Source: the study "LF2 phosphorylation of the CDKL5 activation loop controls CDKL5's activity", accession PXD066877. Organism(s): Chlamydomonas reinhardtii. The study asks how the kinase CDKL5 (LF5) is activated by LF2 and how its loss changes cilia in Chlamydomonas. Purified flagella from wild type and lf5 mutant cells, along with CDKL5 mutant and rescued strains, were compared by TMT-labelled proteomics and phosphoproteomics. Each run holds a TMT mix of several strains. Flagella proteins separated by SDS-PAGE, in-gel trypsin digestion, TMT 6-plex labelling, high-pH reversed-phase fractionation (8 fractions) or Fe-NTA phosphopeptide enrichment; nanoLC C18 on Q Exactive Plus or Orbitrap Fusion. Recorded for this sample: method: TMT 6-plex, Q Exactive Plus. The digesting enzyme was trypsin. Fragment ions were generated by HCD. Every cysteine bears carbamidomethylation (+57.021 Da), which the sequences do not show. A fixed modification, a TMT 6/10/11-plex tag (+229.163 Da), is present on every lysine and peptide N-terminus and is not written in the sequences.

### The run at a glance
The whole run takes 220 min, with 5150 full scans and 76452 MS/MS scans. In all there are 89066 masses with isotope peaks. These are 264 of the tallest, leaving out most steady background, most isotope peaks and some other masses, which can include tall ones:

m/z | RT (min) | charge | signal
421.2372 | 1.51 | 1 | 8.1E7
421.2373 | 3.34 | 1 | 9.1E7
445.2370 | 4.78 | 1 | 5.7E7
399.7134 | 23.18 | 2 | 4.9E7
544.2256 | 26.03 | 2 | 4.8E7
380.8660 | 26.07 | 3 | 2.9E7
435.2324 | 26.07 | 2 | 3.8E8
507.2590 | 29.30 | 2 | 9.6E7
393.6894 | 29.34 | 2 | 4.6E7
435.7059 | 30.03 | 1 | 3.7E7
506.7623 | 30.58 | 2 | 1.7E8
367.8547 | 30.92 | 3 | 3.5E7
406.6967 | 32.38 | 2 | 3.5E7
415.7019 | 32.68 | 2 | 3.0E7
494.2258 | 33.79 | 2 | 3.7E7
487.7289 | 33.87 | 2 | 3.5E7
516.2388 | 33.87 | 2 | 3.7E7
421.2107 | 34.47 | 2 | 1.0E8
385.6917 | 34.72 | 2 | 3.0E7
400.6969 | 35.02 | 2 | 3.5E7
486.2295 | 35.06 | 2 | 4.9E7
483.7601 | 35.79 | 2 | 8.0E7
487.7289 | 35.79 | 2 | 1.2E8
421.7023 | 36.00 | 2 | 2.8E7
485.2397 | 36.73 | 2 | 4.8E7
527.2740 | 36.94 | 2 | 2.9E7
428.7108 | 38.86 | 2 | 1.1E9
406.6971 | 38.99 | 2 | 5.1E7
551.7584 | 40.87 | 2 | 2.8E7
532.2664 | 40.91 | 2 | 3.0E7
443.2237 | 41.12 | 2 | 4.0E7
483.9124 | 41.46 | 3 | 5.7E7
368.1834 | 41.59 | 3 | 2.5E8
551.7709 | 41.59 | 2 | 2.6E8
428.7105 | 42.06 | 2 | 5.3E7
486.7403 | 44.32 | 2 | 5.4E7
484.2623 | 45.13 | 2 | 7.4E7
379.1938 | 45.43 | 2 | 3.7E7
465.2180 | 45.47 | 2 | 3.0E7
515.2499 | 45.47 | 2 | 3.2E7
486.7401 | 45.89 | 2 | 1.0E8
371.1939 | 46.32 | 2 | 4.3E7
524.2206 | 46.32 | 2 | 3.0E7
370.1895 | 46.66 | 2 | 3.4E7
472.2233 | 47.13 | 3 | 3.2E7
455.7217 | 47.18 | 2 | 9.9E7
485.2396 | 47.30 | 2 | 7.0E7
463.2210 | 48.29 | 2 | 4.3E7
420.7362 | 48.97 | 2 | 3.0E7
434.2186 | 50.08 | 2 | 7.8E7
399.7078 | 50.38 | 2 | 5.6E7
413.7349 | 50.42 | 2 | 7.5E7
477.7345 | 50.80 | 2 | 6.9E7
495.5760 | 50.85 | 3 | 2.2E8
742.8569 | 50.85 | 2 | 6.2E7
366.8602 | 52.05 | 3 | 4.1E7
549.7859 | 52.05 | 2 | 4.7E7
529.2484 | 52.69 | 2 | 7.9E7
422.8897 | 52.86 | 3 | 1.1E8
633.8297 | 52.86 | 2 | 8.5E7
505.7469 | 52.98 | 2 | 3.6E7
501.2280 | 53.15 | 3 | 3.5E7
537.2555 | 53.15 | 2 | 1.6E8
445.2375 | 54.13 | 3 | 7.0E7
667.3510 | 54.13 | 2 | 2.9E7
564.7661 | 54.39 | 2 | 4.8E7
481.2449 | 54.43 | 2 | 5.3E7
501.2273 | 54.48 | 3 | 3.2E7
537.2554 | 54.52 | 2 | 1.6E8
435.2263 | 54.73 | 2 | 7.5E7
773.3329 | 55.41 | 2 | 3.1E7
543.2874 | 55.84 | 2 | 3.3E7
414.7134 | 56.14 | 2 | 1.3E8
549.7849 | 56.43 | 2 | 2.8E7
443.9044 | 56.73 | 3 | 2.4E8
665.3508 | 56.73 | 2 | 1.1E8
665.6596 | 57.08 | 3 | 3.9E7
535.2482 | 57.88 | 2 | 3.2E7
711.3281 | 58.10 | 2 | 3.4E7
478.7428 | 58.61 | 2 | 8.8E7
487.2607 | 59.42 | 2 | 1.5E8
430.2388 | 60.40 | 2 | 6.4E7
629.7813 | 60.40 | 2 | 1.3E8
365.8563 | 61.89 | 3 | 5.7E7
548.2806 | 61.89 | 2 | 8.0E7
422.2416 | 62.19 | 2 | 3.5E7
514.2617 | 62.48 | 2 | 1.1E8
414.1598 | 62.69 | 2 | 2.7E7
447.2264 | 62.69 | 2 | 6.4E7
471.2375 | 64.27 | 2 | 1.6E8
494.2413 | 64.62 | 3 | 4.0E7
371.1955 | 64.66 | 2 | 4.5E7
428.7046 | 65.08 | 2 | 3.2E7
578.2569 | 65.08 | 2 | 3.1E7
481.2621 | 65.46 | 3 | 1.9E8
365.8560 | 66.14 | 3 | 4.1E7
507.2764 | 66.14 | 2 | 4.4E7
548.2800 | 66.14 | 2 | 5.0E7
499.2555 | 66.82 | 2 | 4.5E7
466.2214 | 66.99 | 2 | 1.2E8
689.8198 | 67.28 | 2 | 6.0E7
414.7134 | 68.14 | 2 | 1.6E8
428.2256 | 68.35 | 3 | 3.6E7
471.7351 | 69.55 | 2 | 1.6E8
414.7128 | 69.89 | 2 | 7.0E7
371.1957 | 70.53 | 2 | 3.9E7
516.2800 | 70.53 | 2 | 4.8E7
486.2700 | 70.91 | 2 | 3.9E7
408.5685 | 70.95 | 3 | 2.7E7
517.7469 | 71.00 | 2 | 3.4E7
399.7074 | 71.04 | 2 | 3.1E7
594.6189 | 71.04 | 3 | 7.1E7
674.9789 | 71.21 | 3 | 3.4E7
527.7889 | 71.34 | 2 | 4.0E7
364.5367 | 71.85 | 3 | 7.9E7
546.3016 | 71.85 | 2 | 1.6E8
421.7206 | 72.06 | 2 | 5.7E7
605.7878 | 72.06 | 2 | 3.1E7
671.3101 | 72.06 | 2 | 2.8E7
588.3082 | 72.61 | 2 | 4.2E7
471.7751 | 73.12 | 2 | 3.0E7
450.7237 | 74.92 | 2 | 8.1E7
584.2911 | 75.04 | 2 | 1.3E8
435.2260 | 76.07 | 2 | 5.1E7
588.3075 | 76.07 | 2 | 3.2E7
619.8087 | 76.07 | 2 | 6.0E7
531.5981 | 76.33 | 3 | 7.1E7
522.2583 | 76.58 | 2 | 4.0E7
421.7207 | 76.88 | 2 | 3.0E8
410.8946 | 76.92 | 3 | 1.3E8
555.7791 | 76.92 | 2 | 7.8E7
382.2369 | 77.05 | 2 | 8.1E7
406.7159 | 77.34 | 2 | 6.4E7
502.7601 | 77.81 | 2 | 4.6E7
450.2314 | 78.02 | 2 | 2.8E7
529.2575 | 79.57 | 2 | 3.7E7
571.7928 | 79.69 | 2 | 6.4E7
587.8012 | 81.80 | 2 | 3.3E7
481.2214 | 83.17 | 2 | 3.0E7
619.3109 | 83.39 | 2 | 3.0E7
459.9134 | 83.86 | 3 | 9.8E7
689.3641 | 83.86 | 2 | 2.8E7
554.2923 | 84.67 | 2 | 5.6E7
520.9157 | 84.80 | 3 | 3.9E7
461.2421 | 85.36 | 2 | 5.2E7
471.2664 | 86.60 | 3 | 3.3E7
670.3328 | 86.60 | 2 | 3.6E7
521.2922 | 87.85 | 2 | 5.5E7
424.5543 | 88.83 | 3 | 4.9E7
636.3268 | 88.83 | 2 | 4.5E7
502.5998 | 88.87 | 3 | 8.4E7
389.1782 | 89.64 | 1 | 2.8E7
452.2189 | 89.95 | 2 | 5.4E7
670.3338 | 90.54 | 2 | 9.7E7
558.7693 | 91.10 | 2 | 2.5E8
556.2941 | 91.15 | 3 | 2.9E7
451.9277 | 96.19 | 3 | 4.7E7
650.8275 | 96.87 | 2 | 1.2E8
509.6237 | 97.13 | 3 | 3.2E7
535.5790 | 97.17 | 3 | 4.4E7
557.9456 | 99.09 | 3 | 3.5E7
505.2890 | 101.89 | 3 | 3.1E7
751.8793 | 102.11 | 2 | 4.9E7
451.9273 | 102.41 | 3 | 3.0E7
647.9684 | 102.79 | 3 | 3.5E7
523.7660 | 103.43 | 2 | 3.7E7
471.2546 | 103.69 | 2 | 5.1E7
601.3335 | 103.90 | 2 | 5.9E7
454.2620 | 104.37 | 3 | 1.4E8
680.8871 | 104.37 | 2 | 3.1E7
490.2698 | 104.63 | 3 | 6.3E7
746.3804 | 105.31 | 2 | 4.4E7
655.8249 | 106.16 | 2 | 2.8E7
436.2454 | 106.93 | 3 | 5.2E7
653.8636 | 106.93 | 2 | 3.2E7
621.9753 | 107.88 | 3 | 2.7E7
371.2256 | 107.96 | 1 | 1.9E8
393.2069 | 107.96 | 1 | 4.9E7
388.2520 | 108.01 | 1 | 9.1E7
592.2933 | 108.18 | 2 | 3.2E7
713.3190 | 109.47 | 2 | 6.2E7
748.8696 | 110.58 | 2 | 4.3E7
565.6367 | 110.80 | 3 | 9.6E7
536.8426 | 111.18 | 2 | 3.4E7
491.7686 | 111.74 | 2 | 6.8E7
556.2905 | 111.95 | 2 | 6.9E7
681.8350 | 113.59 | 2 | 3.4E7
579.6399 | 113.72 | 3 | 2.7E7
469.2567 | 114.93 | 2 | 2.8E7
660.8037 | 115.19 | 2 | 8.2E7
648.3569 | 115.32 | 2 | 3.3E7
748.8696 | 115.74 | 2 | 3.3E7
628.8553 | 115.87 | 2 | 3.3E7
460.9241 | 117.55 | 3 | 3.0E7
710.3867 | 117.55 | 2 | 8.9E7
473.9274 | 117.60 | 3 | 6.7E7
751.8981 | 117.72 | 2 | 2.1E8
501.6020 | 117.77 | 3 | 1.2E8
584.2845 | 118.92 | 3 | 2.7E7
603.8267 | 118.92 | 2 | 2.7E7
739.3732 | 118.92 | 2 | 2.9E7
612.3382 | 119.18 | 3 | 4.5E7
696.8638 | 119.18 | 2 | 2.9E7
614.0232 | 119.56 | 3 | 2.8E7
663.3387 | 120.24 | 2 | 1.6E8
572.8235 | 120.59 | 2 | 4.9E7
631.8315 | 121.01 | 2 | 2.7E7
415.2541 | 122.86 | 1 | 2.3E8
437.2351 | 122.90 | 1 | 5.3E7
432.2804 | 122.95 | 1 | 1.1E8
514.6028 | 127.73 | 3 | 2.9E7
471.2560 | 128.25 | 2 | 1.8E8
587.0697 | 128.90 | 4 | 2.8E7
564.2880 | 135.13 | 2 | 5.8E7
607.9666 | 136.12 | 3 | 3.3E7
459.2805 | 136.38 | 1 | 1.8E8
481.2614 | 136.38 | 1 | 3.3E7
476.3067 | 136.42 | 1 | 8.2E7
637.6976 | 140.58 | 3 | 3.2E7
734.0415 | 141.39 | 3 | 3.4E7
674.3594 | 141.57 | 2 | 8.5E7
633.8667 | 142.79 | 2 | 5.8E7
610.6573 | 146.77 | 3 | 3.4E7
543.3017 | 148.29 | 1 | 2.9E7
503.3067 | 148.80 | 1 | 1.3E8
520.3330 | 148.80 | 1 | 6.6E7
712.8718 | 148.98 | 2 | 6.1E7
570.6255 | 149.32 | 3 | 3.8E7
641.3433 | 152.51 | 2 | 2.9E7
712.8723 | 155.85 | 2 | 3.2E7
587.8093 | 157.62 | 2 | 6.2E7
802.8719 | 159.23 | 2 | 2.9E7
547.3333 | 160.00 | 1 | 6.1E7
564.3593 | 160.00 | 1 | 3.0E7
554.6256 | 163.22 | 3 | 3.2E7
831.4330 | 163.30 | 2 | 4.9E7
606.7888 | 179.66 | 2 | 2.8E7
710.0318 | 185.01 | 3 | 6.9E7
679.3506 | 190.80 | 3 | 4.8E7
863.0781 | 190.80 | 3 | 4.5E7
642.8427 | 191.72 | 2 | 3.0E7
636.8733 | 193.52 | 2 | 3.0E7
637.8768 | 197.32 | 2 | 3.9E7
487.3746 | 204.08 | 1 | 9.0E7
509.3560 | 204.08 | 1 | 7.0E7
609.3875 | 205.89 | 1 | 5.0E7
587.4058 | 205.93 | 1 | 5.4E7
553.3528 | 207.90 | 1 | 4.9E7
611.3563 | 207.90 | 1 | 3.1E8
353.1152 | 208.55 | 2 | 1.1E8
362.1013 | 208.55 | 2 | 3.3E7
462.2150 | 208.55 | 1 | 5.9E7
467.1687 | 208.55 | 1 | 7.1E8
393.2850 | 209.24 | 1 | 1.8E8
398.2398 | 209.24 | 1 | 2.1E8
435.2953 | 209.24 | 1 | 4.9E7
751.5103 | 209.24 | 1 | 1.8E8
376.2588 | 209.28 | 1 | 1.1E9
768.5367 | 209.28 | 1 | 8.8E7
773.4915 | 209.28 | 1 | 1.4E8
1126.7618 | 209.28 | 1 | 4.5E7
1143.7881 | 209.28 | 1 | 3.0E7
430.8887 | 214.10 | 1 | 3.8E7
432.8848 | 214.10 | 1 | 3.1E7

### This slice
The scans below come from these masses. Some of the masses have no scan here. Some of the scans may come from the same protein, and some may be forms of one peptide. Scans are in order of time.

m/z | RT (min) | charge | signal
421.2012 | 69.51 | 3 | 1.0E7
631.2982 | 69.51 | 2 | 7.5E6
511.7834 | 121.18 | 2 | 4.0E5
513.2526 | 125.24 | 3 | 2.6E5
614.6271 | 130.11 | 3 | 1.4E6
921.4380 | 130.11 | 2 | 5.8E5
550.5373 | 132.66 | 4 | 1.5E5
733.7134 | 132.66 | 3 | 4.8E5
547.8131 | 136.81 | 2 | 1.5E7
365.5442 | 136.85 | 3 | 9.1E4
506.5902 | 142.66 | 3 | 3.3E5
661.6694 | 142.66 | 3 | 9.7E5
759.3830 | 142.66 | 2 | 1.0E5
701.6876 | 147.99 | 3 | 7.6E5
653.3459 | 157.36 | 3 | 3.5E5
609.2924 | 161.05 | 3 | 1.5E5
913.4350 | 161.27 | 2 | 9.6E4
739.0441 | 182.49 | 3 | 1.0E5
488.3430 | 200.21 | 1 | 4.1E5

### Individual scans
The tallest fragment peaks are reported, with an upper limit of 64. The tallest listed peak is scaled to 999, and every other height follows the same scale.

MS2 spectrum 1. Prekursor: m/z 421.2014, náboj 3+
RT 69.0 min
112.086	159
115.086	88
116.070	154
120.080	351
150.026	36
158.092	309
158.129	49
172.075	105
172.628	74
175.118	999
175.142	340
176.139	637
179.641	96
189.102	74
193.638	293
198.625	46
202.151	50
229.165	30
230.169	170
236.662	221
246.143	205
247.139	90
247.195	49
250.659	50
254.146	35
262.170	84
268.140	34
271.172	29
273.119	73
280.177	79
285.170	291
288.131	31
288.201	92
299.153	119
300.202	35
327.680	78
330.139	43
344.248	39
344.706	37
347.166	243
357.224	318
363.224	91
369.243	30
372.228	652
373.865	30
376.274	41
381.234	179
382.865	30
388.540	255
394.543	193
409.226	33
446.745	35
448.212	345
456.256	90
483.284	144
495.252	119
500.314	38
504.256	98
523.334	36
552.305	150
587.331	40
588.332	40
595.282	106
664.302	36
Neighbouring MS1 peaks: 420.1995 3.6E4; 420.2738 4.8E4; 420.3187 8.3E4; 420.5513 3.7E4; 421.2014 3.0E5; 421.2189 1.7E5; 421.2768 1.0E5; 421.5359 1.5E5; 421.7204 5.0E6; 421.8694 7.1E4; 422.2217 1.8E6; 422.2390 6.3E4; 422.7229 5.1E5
Suggested sequence: RNS(+79.97)FTGDR 99%
Explained peaks:
- 112.086: imm R-NH3
- 120.080: imm F
- 158.092: y1-NH3
- 175.118: y1
- 193.638: b1^2
- 230.169: intact tag
- 250.659: b2^2
- 273.119: y2-NH3
- 285.170: b3-H3PO4^2
- 330.139: y3-NH3
- 347.166: y3
- 388.540: precursor-H3PO4^3
- 409.226: b5-H3PO4^2
- 448.212: y4
- 483.284: b2-NH3
- 495.252: b7-H3PO4^2
- 500.314: b2
- 595.282: y5
- 664.302: y6-H3PO4

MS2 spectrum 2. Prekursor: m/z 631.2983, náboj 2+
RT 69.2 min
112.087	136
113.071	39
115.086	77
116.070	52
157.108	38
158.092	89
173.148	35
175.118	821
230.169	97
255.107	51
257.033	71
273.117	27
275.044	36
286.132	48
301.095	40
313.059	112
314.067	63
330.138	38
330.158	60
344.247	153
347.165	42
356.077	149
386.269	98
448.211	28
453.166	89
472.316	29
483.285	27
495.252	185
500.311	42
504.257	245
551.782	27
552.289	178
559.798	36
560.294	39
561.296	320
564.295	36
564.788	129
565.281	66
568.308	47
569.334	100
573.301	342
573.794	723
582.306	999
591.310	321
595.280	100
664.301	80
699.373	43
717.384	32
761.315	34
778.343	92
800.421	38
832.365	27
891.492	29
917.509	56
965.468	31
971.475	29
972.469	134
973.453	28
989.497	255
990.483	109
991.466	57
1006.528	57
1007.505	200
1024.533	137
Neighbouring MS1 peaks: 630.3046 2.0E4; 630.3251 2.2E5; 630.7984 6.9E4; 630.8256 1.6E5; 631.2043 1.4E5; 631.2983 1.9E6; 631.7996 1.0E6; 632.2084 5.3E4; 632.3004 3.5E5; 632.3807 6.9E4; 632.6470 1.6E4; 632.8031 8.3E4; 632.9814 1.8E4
The same neutral mass as scan 1, at another charge and at about the same time. Shared peaks include that scan's b2, y1, y3, y4 and y5.
Suggested sequence: RNS(+79.97)FTGDR 98%
Explained peaks:
- 112.087: imm R-NH3
- 157.108: y1-H2O
- 158.092: y1-NH3
- 175.118: y1
- 230.169: intact tag
- 273.117: y2-NH3
- 330.138: y3-NH3
- 347.165: y3
- 386.269: b1
- 448.211: y4
- 472.316: a2
- 483.285: b2-NH3
- 495.252: b7-H3PO4^2
- 500.311: b2
- 569.334: b3-H3PO4
- 582.306: precursor-H3PO4^2
- 595.280: y5
- 664.301: y6-H3PO4
- 778.343: y7-H3PO4
- 989.497: b7-H3PO4

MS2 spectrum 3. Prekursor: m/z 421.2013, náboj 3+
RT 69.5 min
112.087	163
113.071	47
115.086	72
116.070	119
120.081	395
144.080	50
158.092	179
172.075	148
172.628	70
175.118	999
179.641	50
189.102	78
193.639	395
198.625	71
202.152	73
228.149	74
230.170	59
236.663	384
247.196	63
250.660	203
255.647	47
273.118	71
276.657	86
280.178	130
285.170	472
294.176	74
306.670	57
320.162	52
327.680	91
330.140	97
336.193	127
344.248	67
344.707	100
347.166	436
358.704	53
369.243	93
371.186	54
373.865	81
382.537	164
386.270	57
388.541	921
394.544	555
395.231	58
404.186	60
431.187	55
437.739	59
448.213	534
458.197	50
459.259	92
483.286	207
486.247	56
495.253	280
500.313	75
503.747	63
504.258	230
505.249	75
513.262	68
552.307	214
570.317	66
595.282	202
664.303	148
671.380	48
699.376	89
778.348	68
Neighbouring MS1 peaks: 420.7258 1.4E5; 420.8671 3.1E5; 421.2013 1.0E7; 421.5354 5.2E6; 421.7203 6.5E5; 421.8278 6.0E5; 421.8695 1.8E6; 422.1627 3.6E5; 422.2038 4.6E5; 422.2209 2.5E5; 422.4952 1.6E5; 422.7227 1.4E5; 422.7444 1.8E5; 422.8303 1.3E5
Same neutral mass as scan 2, at another charge and at about the same time. Shared peaks include scan 2's b1, b2, y1, y3, y4 and y5.
Suggested sequence: RNS(+79.97)FTGDR 99%
Explained peaks:
- 112.087: imm R-NH3
- 120.081: imm F
- 158.092: y1-NH3
- 175.118: y1
- 193.639: b1^2
- 230.170: intact tag
- 250.660: b2^2
- 273.118: y2-NH3
- 285.170: b3-H3PO4^2
- 330.140: y3-NH3
- 347.166: y3
- 358.704: b4-H3PO4^2
- 386.270: b1
- 388.541: precursor-H3PO4^3
- 431.187: y4-NH3
- 437.739: b6-H3PO4^2
- 448.213: y4
- 483.286: b2-NH3
- 495.253: b7-H3PO4^2
- 500.313: b2
- 595.282: y5
- 664.303: y6-H3PO4
- 778.348: y7-H3PO4

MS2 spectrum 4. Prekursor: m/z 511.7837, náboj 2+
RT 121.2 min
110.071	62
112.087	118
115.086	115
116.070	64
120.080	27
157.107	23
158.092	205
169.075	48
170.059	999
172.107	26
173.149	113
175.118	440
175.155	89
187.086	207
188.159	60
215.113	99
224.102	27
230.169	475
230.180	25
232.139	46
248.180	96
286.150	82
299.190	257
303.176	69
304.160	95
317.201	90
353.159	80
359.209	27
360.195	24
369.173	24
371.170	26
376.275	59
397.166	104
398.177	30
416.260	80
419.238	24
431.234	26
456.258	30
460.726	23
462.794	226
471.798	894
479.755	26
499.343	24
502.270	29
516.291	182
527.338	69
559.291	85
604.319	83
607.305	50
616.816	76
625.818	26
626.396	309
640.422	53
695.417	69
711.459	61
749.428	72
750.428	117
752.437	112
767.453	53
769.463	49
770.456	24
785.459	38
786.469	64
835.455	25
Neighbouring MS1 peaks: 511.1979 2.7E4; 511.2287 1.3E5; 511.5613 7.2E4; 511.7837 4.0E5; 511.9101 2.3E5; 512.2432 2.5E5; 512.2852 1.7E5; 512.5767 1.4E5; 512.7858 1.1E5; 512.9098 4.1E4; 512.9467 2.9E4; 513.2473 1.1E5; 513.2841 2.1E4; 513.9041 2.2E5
Suggested sequence: S(+79.97)PILAGR 99%
Explained peaks:
- 112.087: imm R-NH3
- 157.107: y1-H2O
- 158.092: y1-NH3
- 175.118: y1
- 215.113: y2-NH3
- 230.169: intact tag
- 232.139: y2
- 286.150: y3-NH3
- 303.176: y3
- 369.173: a1
- 397.166: b1
- 416.260: y4
- 462.794: precursor-H3PO4^2
- 607.305: b3
- 626.396: y6

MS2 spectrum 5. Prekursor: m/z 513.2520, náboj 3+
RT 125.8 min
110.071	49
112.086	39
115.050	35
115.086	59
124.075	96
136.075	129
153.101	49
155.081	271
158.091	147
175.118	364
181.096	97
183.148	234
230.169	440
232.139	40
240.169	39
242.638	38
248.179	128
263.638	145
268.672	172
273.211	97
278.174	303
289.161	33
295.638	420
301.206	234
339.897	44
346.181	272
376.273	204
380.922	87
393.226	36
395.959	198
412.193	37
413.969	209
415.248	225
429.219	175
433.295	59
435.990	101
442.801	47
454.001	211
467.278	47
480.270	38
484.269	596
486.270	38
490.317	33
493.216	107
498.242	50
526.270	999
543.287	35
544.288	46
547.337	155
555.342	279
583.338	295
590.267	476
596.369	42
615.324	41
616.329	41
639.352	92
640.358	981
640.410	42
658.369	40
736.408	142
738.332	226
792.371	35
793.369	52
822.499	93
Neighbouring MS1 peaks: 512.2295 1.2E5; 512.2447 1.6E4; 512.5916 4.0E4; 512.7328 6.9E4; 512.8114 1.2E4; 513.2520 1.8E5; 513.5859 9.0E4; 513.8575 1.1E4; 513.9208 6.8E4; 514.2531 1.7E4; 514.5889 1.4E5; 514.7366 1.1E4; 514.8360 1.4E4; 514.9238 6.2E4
Suggested sequence: ANS(+79.97)VGPLPM(+15.99)GGGR 99%
Explained peaks:
- 112.086: imm R-NH3
- 115.050: internal-GG
- 155.081: internal-GP
- 158.091: y1-NH3
- 175.118: y1
- 230.169: intact tag
- 232.139: y2
- 263.638: y6-CH4SO^2
- 273.211: a1
- 289.161: y3
- 295.638: y6^2
- 301.206: b1
- 346.181: y4
- 415.248: b2
- 429.219: y9^2
- 484.269: b3-H3PO4
- 493.216: y5
- 526.270: y6-CH4SO
- 583.338: b4-H3PO4
- 590.267: y6
- 639.352: y7-CH4SO
- 640.358: b5-H3PO4
- 736.408: y8-CH4SO
- 738.332: b5

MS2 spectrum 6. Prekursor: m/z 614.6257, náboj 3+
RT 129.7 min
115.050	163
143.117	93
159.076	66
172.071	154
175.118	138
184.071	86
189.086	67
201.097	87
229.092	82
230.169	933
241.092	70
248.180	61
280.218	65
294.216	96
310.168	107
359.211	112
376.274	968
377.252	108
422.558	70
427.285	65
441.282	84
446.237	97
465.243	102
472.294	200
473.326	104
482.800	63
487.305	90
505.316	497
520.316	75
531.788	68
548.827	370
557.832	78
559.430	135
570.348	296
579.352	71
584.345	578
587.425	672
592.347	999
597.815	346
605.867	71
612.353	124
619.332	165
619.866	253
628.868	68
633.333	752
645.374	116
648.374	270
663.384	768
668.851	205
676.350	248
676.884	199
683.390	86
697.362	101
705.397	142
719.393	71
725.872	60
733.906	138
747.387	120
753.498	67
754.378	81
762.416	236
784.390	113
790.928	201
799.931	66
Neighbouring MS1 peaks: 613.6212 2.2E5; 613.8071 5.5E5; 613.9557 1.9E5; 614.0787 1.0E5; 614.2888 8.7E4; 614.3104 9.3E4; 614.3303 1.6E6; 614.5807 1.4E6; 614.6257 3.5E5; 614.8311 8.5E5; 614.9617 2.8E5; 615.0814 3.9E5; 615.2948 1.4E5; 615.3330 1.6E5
Suggested sequence: EIM(+15.99)GAVNPNS(+79.97)TVER 55% or EIM(+15.99)GAVNPNST(+79.97)VER 35%
The peaks do not settle the modification site.
Explained peaks, assuming the first:
- 175.118: y1
- 230.169: intact tag
- 359.211: b1
- 472.294: b2
- 612.353: b4-CH4SO
- 619.332: b3
- 676.350: b4
- 683.390: b5-CH4SO
- 719.393: a5
- 747.387: b5
- 784.390: y7-H3PO4

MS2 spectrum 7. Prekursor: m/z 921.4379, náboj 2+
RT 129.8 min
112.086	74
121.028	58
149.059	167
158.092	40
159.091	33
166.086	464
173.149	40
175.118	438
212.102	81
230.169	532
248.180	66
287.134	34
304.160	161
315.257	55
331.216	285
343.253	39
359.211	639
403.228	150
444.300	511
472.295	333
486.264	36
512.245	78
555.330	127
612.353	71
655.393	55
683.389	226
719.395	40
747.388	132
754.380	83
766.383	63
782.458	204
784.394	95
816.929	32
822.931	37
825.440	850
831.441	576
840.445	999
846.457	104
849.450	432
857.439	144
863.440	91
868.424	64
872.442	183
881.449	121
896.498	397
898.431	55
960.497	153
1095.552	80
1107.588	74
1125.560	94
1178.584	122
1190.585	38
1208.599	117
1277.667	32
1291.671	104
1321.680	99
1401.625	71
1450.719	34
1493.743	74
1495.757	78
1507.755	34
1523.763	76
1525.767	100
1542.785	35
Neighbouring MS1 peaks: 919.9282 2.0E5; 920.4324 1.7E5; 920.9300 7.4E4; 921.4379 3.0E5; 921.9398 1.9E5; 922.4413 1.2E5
Suggested sequence: EIM(+15.99)GAVNPNST(+79.97)VER 75% or EIM(+15.99)GAVNPNS(+79.97)TVER 20%
The peaks do not settle the modification site.
Explained peaks, assuming the first:
- 112.086: imm R-NH3
- 158.092: y1-NH3
- 175.118: y1
- 230.169: intact tag
- 287.134: y2-NH3
- 304.160: y2
- 331.216: a1
- 359.211: b1
- 403.228: y3
- 444.300: a2
- 472.295: b2
- 486.264: y4-H3PO4
- 555.330: b3-CH4SO
- 612.353: b4-CH4SO
- 683.389: b5-CH4SO
- 719.395: a5
- 747.388: b5
- 782.458: b6-CH4SO
- 784.394: y7-H3PO4
- 846.457: b6
- 872.442: precursor-H3PO4^2
- 896.498: b7-CH4SO
- 898.431: y8-H3PO4
- 960.497: b7
- 1107.588: b9-CH4SO
- 1125.560: y11-H3PO4

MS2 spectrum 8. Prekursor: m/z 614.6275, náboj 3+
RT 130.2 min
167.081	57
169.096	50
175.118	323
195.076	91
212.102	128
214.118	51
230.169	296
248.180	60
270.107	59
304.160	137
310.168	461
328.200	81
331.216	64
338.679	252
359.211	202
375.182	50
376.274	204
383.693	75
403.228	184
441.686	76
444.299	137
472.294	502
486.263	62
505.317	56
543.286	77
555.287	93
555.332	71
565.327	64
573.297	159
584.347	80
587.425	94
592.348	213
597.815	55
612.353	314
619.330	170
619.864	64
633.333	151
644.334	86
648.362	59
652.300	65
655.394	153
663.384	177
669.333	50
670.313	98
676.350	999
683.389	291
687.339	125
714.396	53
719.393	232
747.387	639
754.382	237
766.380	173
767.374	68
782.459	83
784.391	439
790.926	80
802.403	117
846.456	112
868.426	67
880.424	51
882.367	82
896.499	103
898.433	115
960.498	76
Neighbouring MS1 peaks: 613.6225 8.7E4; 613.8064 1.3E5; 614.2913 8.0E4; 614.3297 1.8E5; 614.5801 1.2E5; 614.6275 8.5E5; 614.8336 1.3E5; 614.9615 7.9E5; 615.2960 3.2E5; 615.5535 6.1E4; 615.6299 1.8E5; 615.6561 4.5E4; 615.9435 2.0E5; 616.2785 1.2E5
Suggested sequence: EIM(+15.99)GAVNPNST(+79.97)VER 80% or EIM(+15.99)GAVNPNS(+79.97)TVER 15%
The peaks do not settle the modification site.
Explained peaks, assuming the first:
- 175.118: y1
- 212.102: internal-NP
- 214.118: internal-VN
- 230.169: intact tag
- 304.160: y2
- 331.216: a1
- 359.211: b1
- 403.228: y3
- 441.686: y7^2
- 444.299: a2
- 472.294: b2
- 486.263: y4-H3PO4
- 555.332: b3-CH4SO
- 573.297: y5-H3PO4
- 612.353: b4-CH4SO
- 619.330: b3
- 676.350: b4
- 683.389: b5-CH4SO
- 687.339: y6-H3PO4
- 719.393: a5
- 747.387: b5
- 782.459: b6-CH4SO
- 784.391: y7-H3PO4
- 846.456: b6
- 882.367: y7
- 896.499: b7-CH4SO
- 898.433: y8-H3PO4
- 960.498: b7

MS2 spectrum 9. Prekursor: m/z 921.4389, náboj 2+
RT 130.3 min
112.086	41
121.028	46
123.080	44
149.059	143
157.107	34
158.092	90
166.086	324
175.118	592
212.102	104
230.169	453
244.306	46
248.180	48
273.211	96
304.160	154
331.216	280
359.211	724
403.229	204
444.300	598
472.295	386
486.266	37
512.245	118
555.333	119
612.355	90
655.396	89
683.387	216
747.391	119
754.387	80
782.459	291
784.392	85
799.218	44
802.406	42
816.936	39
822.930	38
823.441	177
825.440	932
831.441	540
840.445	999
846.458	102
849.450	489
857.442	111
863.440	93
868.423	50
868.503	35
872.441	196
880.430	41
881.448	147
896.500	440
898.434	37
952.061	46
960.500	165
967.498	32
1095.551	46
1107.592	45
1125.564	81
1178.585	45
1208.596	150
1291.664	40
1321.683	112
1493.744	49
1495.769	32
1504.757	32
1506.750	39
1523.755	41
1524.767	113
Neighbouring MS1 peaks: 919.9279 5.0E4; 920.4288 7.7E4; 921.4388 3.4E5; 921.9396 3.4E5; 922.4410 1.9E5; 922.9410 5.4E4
Suggested sequence: EIM(+15.99)GAVNPNST(+79.97)VER 80% or EIM(+15.99)GAVNPNS(+79.97)TVER 20%
The peaks do not settle the modification site.
Explained peaks, assuming the first:
- 112.086: imm R-NH3
- 157.107: y1-H2O
- 158.092: y1-NH3
- 175.118: y1
- 230.169: intact tag
- 304.160: y2
- 331.216: a1
- 359.211: b1
- 403.229: y3
- 444.300: a2
- 472.295: b2
- 486.266: y4-H3PO4
- 555.333: b3-CH4SO
- 612.355: b4-CH4SO
- 683.387: b5-CH4SO
- 747.391: b5
- 782.459: b6-CH4SO
- 784.392: y7-H3PO4
- 846.458: b6
- 872.441: precursor-H3PO4^2
- 896.500: b7-CH4SO
- 898.434: y8-H3PO4
- 960.500: b7
- 1107.592: b9-CH4SO
- 1125.564: y11-H3PO4

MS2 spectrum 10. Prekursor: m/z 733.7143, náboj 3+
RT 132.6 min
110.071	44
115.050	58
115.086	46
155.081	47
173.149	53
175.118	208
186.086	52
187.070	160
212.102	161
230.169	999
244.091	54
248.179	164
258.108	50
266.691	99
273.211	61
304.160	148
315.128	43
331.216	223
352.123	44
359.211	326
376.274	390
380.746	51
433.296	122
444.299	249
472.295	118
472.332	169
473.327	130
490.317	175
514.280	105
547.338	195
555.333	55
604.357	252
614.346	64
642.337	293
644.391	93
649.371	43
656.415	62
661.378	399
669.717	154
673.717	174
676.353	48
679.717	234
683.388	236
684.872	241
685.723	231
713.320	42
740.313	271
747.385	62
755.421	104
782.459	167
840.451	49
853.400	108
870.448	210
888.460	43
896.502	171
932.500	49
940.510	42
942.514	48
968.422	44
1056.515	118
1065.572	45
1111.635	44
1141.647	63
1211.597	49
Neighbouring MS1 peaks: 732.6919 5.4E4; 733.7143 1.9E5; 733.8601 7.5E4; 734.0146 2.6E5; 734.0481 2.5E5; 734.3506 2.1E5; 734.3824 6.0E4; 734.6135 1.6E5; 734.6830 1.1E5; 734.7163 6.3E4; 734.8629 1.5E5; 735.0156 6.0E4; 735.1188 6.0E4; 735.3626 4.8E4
Suggested sequence: EIM(+15.99)GAVNPNS(+79.97)TVERK 55% or EIM(+15.99)GAVNPNST(+79.97)VERK 40%
The peaks do not settle the modification site.
Explained peaks, assuming the first:
- 230.169: intact tag
- 266.691: y2^2
- 331.216: y3^2
- 359.211: b1
- 376.274: y1
- 380.746: y4^2
- 444.299: a2
- 472.295: b2
- 555.333: b3-CH4SO
- 644.391: y3-NH3
- 676.353: b4
- 683.388: b5-CH4SO
- 747.385: b5
- 782.459: b6-CH4SO
- 896.502: b7-CH4SO
- 1141.647: y8-H3PO4

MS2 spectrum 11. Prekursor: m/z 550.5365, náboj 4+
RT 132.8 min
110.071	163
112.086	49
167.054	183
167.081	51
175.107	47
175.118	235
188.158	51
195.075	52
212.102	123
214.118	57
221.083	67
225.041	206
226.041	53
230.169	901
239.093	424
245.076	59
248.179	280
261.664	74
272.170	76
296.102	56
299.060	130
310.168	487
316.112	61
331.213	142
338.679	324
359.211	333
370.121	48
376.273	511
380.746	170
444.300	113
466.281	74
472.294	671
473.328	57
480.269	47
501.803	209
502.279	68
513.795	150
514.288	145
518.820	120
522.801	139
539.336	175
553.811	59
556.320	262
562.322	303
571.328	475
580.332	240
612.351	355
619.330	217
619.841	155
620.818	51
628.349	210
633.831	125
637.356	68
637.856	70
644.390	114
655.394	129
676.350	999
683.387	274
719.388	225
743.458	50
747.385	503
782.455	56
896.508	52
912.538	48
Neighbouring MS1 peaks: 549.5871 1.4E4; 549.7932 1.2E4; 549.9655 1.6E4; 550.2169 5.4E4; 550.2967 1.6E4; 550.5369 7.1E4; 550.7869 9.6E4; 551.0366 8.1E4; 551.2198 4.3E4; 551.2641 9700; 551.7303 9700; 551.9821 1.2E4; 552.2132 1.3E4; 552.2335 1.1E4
Suggested sequence: EIM(+15.99)GAVNPNS(+79.97)TVERK 85% or EIM(+15.99)GAVNPNST(+79.97)VERK 15%
The peaks do not settle the modification site.
Explained peaks, assuming the first:
- 112.086: imm R-NH3
- 230.169: intact tag
- 331.213: y3^2
- 359.211: b1
- 376.273: y1
- 380.746: y4^2
- 444.300: a2
- 472.294: b2
- 522.801: y7-H3PO4^2
- 571.328: y8-H3PO4^2
- 612.351: b4-CH4SO
- 619.330: b3
- 628.349: y9-H3PO4^2
- 644.390: y3-NH3
- 676.350: b4
- 683.387: b5-CH4SO
- 719.388: a5
- 743.458: y4-NH3
- 747.385: b5
- 782.455: b6-CH4SO

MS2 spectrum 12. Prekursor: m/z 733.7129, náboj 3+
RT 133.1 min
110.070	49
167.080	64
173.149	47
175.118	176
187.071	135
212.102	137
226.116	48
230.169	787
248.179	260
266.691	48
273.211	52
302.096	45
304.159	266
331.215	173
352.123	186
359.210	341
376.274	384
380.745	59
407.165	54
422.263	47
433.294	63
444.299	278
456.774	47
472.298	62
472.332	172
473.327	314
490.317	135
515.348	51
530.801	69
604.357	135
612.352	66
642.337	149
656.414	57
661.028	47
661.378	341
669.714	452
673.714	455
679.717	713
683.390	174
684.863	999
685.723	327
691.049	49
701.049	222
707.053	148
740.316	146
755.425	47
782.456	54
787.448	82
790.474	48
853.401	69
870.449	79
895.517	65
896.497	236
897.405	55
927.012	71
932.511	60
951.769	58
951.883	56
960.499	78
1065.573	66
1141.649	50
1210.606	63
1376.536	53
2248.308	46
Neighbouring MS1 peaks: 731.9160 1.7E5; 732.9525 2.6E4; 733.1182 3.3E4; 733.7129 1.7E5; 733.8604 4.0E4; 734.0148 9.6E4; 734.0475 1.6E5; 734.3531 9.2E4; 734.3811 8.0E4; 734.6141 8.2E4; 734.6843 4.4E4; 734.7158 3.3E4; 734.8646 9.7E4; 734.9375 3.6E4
The same neutral mass as scan 11, at another charge and at about the same time. A modification may sit on another residue here, which would move the fragments between the two sites. Shared peaks include scan 11's b1, b2, y1, y3^2 and y4^2.
Suggested sequence: EIM(+15.99)GAVNPNST(+79.97)VERK 85% or EIM(+15.99)GAVNPNS(+79.97)TVERK 15%
The peaks do not settle the modification site.
Explained peaks, assuming the first:
- 230.169: intact tag
- 266.691: y2^2
- 331.215: y3^2
- 359.210: b1
- 376.274: y1
- 380.745: y4^2
- 422.263: y5-H3PO4^2
- 444.299: a2
- 472.298: b2
- 515.348: y2-NH3
- 612.352: b4-CH4SO
- 683.390: b5-CH4SO
- 701.049: precursor-H3PO4^3
- 782.456: b6-CH4SO
- 896.497: b7-CH4SO
- 960.499: b7
- 1141.649: y8-H3PO4

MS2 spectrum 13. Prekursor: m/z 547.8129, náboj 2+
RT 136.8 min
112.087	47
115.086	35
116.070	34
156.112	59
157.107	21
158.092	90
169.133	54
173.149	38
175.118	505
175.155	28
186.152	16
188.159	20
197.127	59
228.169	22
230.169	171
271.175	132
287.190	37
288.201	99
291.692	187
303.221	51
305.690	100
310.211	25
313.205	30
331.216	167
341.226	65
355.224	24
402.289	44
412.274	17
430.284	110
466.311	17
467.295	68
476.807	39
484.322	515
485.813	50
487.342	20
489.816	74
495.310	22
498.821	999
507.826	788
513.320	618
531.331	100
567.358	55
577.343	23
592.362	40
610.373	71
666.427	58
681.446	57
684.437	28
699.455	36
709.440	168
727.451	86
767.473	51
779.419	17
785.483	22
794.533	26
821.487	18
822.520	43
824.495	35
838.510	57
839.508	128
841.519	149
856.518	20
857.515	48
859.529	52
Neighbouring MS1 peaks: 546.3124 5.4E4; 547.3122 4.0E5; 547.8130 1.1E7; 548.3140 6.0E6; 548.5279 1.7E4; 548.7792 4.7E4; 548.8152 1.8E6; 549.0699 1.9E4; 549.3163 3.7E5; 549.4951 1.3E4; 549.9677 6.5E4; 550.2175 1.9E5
Suggested sequence: TVT(+79.97)PVLR 98%
Explained peaks:
- 112.087: imm R-NH3
- 157.107: y1-H2O
- 158.092: y1-NH3
- 169.133: internal-PV-CO
- 175.118: y1
- 197.127: internal-PV
- 230.169: intact tag
- 271.175: y2-NH3
- 288.201: y2
- 303.221: a1
- 310.211: internal-PVL
- 331.216: b1
- 402.289: a2
- 412.274: b2-H2O
- 430.284: b2
- 466.311: y4-H2O
- 467.295: y4-NH3
- 484.322: y4
- 498.821: precursor-H3PO4^2
- 513.320: b3-H3PO4
- 567.358: y5-H3PO4
- 610.373: b4-H3PO4
- 666.427: y6-H3PO4
- 709.440: b5-H3PO4
- 822.520: b6-H3PO4

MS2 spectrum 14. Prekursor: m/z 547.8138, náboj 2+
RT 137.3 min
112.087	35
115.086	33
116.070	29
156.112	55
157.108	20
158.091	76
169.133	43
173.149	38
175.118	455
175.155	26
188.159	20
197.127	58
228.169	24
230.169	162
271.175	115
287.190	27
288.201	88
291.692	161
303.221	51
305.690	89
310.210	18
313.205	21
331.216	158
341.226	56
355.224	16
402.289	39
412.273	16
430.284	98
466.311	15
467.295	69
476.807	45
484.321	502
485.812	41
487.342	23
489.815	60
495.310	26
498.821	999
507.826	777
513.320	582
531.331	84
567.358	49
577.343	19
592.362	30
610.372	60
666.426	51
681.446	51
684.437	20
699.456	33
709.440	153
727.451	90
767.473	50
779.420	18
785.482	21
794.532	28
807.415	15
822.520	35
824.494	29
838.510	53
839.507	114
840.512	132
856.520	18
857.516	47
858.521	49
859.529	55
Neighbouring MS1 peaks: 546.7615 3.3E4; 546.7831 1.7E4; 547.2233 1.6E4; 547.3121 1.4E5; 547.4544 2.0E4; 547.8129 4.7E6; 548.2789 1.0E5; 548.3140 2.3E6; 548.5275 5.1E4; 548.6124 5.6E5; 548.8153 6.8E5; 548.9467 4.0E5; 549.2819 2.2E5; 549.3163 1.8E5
The same precursor as scan 13. Shared peaks include that scan's b1, b2, y1, y2 and y4.
Suggested sequence: TVT(+79.97)PVLR 95%
Explained peaks:
- 112.087: imm R-NH3
- 157.108: y1-H2O
- 158.091: y1-NH3
- 169.133: internal-PV-CO
- 175.118: y1
- 197.127: internal-PV
- 230.169: intact tag
- 271.175: y2-NH3
- 288.201: y2
- 303.221: a1
- 310.210: internal-PVL
- 331.216: b1
- 402.289: a2
- 412.273: b2-H2O
- 430.284: b2
- 466.311: y4-H2O
- 467.295: y4-NH3
- 484.321: y4
- 498.821: precursor-H3PO4^2
- 513.320: b3-H3PO4
- 567.358: y5-H3PO4
- 610.372: b4-H3PO4
- 666.426: y6-H3PO4
- 709.440: b5-H3PO4
- 779.420: a5
- 807.415: b5
- 822.520: b6-H3PO4

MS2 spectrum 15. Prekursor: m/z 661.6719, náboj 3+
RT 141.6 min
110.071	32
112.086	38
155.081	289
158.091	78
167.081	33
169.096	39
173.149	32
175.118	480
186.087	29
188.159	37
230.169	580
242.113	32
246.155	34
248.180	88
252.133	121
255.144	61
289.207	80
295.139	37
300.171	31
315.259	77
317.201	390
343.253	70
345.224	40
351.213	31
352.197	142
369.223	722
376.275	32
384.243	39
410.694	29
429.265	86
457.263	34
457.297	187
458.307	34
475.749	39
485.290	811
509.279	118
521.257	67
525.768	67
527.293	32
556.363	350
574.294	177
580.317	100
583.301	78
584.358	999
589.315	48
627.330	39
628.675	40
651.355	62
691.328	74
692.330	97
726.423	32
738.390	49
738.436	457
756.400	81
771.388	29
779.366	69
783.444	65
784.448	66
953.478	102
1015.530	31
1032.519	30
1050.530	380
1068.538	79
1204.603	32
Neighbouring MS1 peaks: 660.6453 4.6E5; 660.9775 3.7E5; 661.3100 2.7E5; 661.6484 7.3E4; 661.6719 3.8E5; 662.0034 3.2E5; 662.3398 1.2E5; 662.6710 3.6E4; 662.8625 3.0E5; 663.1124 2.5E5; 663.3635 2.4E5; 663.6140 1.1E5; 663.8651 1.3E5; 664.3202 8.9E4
Suggested sequence: SPAVPGPPGSASAAGT(+79.97)PPR 50% or SPAVPGPPGS(+79.97)ASAAGTPPR 30% or SPAVPGPPGSAS(+79.97)AAGTPPR 20%
The peaks do not settle the modification site.
Explained peaks, assuming the first:
- 112.086: imm R-NH3
- 155.081: internal-PG
- 158.091: y1-NH3
- 169.096: internal-PA
- 175.118: y1
- 230.169: intact tag
- 242.113: internal-PGS
- 252.133: internal-PGP
- 255.144: y2-NH3
- 289.207: a1
- 317.201: b1
- 351.213: y3-H2O
- 352.197: y3-NH3
- 369.223: y3
- 457.297: a3
- 485.290: b3
- 509.279: y5-H3PO4
- 525.768: y12-H3PO4^2
- 556.363: a4
- 574.294: y13-H3PO4^2
- 580.317: y6-H3PO4
- 584.358: b4
- 651.355: y7-H3PO4
- 738.390: y8-H3PO4
- 738.436: b6
- 953.478: y11-H3PO4
- 1050.530: y12-H3PO4
- 1204.603: y14-H3PO4

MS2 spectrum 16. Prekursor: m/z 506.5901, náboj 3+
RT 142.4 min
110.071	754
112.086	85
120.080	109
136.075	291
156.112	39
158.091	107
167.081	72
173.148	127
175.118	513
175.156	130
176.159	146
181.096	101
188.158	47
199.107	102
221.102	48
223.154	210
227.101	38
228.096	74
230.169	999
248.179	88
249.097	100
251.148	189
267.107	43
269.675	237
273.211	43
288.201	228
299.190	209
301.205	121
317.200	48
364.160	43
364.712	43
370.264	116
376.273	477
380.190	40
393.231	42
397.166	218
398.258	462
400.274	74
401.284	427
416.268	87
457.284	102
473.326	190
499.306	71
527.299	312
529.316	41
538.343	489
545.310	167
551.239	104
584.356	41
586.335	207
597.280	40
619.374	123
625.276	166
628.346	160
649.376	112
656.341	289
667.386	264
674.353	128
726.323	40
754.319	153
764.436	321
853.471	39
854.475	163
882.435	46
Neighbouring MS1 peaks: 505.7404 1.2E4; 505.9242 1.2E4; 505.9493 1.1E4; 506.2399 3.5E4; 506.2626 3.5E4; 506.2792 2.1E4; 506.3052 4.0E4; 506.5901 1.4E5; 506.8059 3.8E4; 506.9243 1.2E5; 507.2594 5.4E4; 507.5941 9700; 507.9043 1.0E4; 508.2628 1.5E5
Suggested sequence: S(+79.97)VEEPEHILR 99%
Explained peaks:
- 110.071: imm H
- 112.086: imm R-NH3
- 158.091: y1-NH3
- 175.118: y1
- 199.107: internal-EP-CO
- 223.154: internal-HI-CO
- 227.101: internal-EP
- 230.169: intact tag
- 249.097: internal-EH-H2O
- 251.148: internal-HI
- 267.107: internal-EH
- 269.675: y4^2
- 288.201: y2
- 364.160: internal-PEH
- 380.190: internal-EHI
- 397.166: b1
- 398.258: b2-H3PO4
- 401.284: y3
- 527.299: b3-H3PO4
- 538.343: y4
- 597.280: a3
- 625.276: b3
- 649.376: y5-H2O
- 656.341: b4-H3PO4
- 667.386: y5
- 726.323: a4
- 754.319: b4
- 764.436: y6
- 882.435: b6-H3PO4

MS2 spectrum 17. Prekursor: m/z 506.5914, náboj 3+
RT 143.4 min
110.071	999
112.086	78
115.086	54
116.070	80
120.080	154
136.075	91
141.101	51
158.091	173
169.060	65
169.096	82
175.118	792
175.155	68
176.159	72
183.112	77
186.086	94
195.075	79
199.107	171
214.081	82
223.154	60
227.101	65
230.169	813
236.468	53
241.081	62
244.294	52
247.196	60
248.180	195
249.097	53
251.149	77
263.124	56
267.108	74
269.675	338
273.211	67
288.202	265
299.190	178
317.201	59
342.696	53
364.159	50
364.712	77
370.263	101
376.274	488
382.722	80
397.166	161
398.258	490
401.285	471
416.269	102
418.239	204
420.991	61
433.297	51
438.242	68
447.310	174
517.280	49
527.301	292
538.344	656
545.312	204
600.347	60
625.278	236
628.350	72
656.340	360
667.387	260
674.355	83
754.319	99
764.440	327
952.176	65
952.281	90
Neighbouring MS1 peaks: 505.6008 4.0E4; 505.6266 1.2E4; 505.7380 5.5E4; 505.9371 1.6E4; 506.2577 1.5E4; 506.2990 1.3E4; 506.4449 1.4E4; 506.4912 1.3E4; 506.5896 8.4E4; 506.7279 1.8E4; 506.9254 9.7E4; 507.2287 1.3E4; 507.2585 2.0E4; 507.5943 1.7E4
Same precursor as scan 16. The peaks in common include that scan's b4, y1, y2, y3, y4, y4^2, y5 and y6.
Suggested sequence: S(+79.97)VEEPEHILR 99%
Explained peaks:
- 110.071: imm H
- 112.086: imm R-NH3
- 158.091: y1-NH3
- 175.118: y1
- 199.107: internal-EP-CO
- 223.154: internal-HI-CO
- 227.101: internal-EP
- 230.169: intact tag
- 249.097: internal-EH-H2O
- 251.149: internal-HI
- 267.108: internal-EH
- 269.675: y4^2
- 288.202: y2
- 364.159: internal-PEH
- 382.722: y6^2
- 397.166: b1
- 398.258: b2-H3PO4
- 401.285: y3
- 438.242: y7-H2O^2
- 527.301: b3-H3PO4
- 538.344: y4
- 625.278: b3
- 656.340: b4-H3PO4
- 667.387: y5
- 754.319: b4
- 764.440: y6

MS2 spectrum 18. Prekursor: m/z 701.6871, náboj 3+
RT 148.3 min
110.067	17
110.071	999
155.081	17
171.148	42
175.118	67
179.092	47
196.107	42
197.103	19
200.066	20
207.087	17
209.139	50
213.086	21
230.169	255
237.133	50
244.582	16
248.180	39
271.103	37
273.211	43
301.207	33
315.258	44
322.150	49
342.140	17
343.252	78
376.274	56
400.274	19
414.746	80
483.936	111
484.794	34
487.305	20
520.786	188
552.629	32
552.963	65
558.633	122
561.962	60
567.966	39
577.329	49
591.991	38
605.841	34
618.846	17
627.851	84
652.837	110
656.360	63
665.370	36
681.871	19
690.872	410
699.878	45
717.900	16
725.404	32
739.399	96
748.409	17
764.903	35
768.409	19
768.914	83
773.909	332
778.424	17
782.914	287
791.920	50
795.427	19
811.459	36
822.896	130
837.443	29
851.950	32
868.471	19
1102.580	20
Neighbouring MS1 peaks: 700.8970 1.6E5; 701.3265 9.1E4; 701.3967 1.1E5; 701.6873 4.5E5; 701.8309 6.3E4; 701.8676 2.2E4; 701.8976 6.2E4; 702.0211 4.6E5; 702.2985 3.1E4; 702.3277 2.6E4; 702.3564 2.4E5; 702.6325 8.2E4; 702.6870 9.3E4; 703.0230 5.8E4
Suggested sequence: IGSAGGRPDITGS(+79.97)PSHVVS 70% or IGSAGGRPDITGSPS(+79.97)HVVS 25%
The peaks do not settle the modification site.
Explained peaks, assuming the first:
- 110.071: imm H
- 209.139: internal-HV-CO
- 213.086: internal-PD
- 230.169: intact tag
- 237.133: internal-HV
- 315.258: a1
- 322.150: internal-PSH
- 343.252: b1
- 400.274: b2
- 414.746: b7^2
- 487.305: b3
- 520.786: b9^2
- 577.329: b10^2
- 618.846: b11-H2O^2
- 627.851: b11^2
- 656.360: b12^2
- 690.872: b13-H3PO4^2
- 739.399: b14-H3PO4^2
- 782.914: b15-H3PO4^2
- 811.459: b7-NH3
- 822.896: b15-H2O^2

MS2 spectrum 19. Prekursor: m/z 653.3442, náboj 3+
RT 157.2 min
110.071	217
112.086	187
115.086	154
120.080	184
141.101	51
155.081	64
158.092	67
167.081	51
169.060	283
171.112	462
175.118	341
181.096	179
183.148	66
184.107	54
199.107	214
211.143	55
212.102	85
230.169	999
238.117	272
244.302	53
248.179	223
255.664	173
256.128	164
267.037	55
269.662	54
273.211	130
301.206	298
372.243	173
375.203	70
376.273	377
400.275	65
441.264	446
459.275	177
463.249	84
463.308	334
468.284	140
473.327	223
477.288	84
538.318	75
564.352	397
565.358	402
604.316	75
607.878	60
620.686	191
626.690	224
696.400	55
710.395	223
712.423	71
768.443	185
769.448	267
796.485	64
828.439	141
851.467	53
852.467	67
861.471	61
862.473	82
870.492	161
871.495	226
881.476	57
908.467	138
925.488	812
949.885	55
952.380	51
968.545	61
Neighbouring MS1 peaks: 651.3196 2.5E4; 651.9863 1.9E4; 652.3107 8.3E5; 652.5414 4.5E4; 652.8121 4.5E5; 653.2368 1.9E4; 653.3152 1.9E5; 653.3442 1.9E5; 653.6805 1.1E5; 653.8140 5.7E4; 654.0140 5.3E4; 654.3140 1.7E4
Suggested sequence: AAS(+79.97)PLAGRPPIMPNTR 90%
Explained peaks:
- 112.086: imm R-NH3
- 158.092: y1-NH3
- 175.118: y1
- 230.169: intact tag
- 273.211: a1
- 301.206: b1
- 372.243: b2
- 441.264: b3-H3PO4
- 463.249: y8^2
- 468.284: b8-H3PO4^2
- 538.318: b4-H3PO4
- 620.686: precursor-H3PO4^3
- 710.395: y13^2
- 828.439: y7
- 908.467: y8-NH3
- 925.488: y8

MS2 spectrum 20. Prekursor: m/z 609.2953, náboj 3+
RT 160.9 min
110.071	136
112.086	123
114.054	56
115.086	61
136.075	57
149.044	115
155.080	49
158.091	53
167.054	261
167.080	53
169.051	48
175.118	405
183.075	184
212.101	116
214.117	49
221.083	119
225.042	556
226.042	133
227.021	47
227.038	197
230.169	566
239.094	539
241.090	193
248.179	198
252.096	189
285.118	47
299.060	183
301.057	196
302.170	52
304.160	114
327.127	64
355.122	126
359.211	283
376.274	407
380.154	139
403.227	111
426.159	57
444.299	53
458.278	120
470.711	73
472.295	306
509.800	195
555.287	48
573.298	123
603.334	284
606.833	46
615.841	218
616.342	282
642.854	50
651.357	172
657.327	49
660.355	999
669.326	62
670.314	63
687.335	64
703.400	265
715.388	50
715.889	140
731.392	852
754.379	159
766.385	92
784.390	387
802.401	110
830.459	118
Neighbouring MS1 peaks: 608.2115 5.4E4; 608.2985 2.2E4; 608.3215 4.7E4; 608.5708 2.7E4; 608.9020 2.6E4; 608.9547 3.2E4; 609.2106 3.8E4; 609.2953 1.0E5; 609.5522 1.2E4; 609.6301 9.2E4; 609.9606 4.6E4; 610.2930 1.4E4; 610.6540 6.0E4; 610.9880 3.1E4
Suggested sequence: EIMGAVNPNS(+79.97)TVER 50% or EIMGAVNPNST(+79.97)VER 50%
The peaks do not settle the modification site.
Explained peaks, assuming the first:
- 112.086: imm R-NH3
- 158.091: y1-NH3
- 175.118: y1
- 230.169: intact tag
- 304.160: y2
- 359.211: b1
- 403.227: y3
- 444.299: a2
- 472.295: b2
- 573.298: y5-H3PO4
- 603.334: b3
- 660.355: b4
- 687.335: y6-H3PO4
- 703.400: a5
- 731.392: b5
- 784.390: y7-H3PO4
- 830.459: b6

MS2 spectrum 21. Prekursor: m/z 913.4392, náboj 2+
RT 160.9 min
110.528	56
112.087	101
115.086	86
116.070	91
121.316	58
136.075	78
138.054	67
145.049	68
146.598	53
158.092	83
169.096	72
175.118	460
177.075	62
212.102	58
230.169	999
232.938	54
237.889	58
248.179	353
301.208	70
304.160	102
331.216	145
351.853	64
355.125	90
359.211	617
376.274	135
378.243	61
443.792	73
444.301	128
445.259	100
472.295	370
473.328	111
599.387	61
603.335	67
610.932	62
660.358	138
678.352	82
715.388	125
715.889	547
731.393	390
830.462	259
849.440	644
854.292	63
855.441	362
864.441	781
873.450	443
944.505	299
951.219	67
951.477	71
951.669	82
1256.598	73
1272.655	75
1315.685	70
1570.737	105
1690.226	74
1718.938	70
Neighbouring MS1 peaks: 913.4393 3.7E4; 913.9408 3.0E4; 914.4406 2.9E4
Suggested sequence: EIMGAVNPNS(+79.97)TVER 65% or EIMGAVNPNST(+79.97)VER 35%
The peaks do not settle the modification site.
Explained peaks, assuming the first:
- 112.087: imm R-NH3
- 158.092: y1-NH3
- 175.118: y1
- 230.169: intact tag
- 304.160: y2
- 331.216: a1
- 359.211: b1
- 444.301: a2
- 472.295: b2
- 603.335: b3
- 660.358: b4
- 731.393: b5
- 830.462: b6
- 864.441: precursor-H3PO4^2
- 944.505: b7
- 1256.598: y12-H3PO4

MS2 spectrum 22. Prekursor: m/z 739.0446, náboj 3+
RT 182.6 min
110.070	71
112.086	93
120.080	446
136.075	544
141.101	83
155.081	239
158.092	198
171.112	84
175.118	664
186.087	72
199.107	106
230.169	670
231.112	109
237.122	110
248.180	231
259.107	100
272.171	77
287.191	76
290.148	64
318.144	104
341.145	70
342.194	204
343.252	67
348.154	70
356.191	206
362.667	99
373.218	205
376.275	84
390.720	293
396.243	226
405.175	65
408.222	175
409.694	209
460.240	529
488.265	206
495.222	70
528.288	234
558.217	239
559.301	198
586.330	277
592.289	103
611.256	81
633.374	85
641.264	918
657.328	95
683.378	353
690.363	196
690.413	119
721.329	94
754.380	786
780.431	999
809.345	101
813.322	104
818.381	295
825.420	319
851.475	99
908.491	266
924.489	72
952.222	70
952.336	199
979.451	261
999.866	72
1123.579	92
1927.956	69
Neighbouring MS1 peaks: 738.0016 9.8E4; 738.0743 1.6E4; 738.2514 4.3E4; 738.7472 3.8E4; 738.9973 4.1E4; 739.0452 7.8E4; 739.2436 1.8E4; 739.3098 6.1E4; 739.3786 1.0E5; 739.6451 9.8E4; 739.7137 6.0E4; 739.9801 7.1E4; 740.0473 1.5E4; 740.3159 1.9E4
Suggested sequence: M(+15.99)T(+79.97)PPGLGLSQGAPPGGVPTR 99%
Explained peaks:
- 112.086: imm R-NH3
- 158.092: y1-NH3
- 175.118: y1
- 230.169: intact tag
- 342.194: y7^2
- 356.191: y3-NH3
- 373.218: y3
- 390.720: y8^2
- 408.222: internal-PPGGV
- 460.240: b2-H3PO4
- 558.217: b2
- 586.330: y6
- 683.378: y7
- 780.431: y8
- 809.345: b5
- 851.475: y9
- 908.491: y10
- 979.451: b7
- 1123.579: y12

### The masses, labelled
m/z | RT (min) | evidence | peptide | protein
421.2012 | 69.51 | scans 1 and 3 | RNS(+79.97)FTGDR | Uncharacterized protein (A0A2K3D479)
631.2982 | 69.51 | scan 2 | RNS(+79.97)FTGDR | Uncharacterized protein (A0A2K3D479)
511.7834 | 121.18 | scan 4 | S(+79.97)PILAGR | Uncharacterized protein (A0A2K3D479)
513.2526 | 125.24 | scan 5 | ANS(+79.97)VGPLPM(+15.99)GGGR | Uncharacterized protein (A0A2K3D479)
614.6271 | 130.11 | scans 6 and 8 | EIM(+15.99)GAVNPNST(+79.97)VER (site uncertain) | Uncharacterized protein (A0A2K3D479)
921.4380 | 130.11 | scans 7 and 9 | EIM(+15.99)GAVNPNST(+79.97)VER (site uncertain) | Uncharacterized protein (A0A2K3D479)
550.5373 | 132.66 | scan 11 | EIM(+15.99)GAVNPNS(+79.97)TVERK (site uncertain) | Uncharacterized protein (A0A2K3D479)
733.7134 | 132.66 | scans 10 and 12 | EIM(+15.99)GAVNPNST(+79.97)VERK (site uncertain) | Uncharacterized protein (A0A2K3D479)
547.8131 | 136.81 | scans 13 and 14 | TVT(+79.97)PVLR | Uncharacterized protein (A0A2K3D479)
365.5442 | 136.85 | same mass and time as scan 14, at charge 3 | TVT(+79.97)PVLR | Uncharacterized protein (A0A2K3D479)
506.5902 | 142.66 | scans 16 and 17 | S(+79.97)VEEPEHILR | Uncharacterized protein (A0A2K3D479)
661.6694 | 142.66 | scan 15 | SPAVPGPPGSASAAGT(+79.97)PPR (site uncertain) | Uncharacterized protein (A0A2K3D479)
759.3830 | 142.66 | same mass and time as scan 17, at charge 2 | S(+79.97)VEEPEHILR | Uncharacterized protein (A0A2K3D479)
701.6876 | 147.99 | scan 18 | IGSAGGRPDITGS(+79.97)PSHVVS (site uncertain) | Uncharacterized protein (A0A2K3D479)
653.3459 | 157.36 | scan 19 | AAS(+79.97)PLAGRPPIMPNTR | Uncharacterized protein (A0A2K3D479)
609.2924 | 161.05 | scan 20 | EIMGAVNPNS(+79.97)TVER (site uncertain) | Uncharacterized protein (A0A2K3D479)
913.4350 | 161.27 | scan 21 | EIMGAVNPNS(+79.97)TVER (site uncertain) | Uncharacterized protein (A0A2K3D479)
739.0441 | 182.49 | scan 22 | M(+15.99)T(+79.97)PPGLGLSQGAPPGGVPTR | Uncharacterized protein (A0A2K3D479)
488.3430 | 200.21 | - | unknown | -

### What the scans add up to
- Scans 1, 2, 3, 4, 5, 6, 7, 8, 9, 10, 11, 12, 13, 14, 15, 16, 17, 18, 19, 20, 21 and 22: 11 peptides of Uncharacterized protein (CHLRE_12g522200v5, A0A2K3D479). These scans cover residues 12-26, 683-692, 840-859, 971-977, 1021-1033, 1070-1077, 1124-1139, 1168-1186, 1317-1323 and 1327-1345 of its 1345 residues.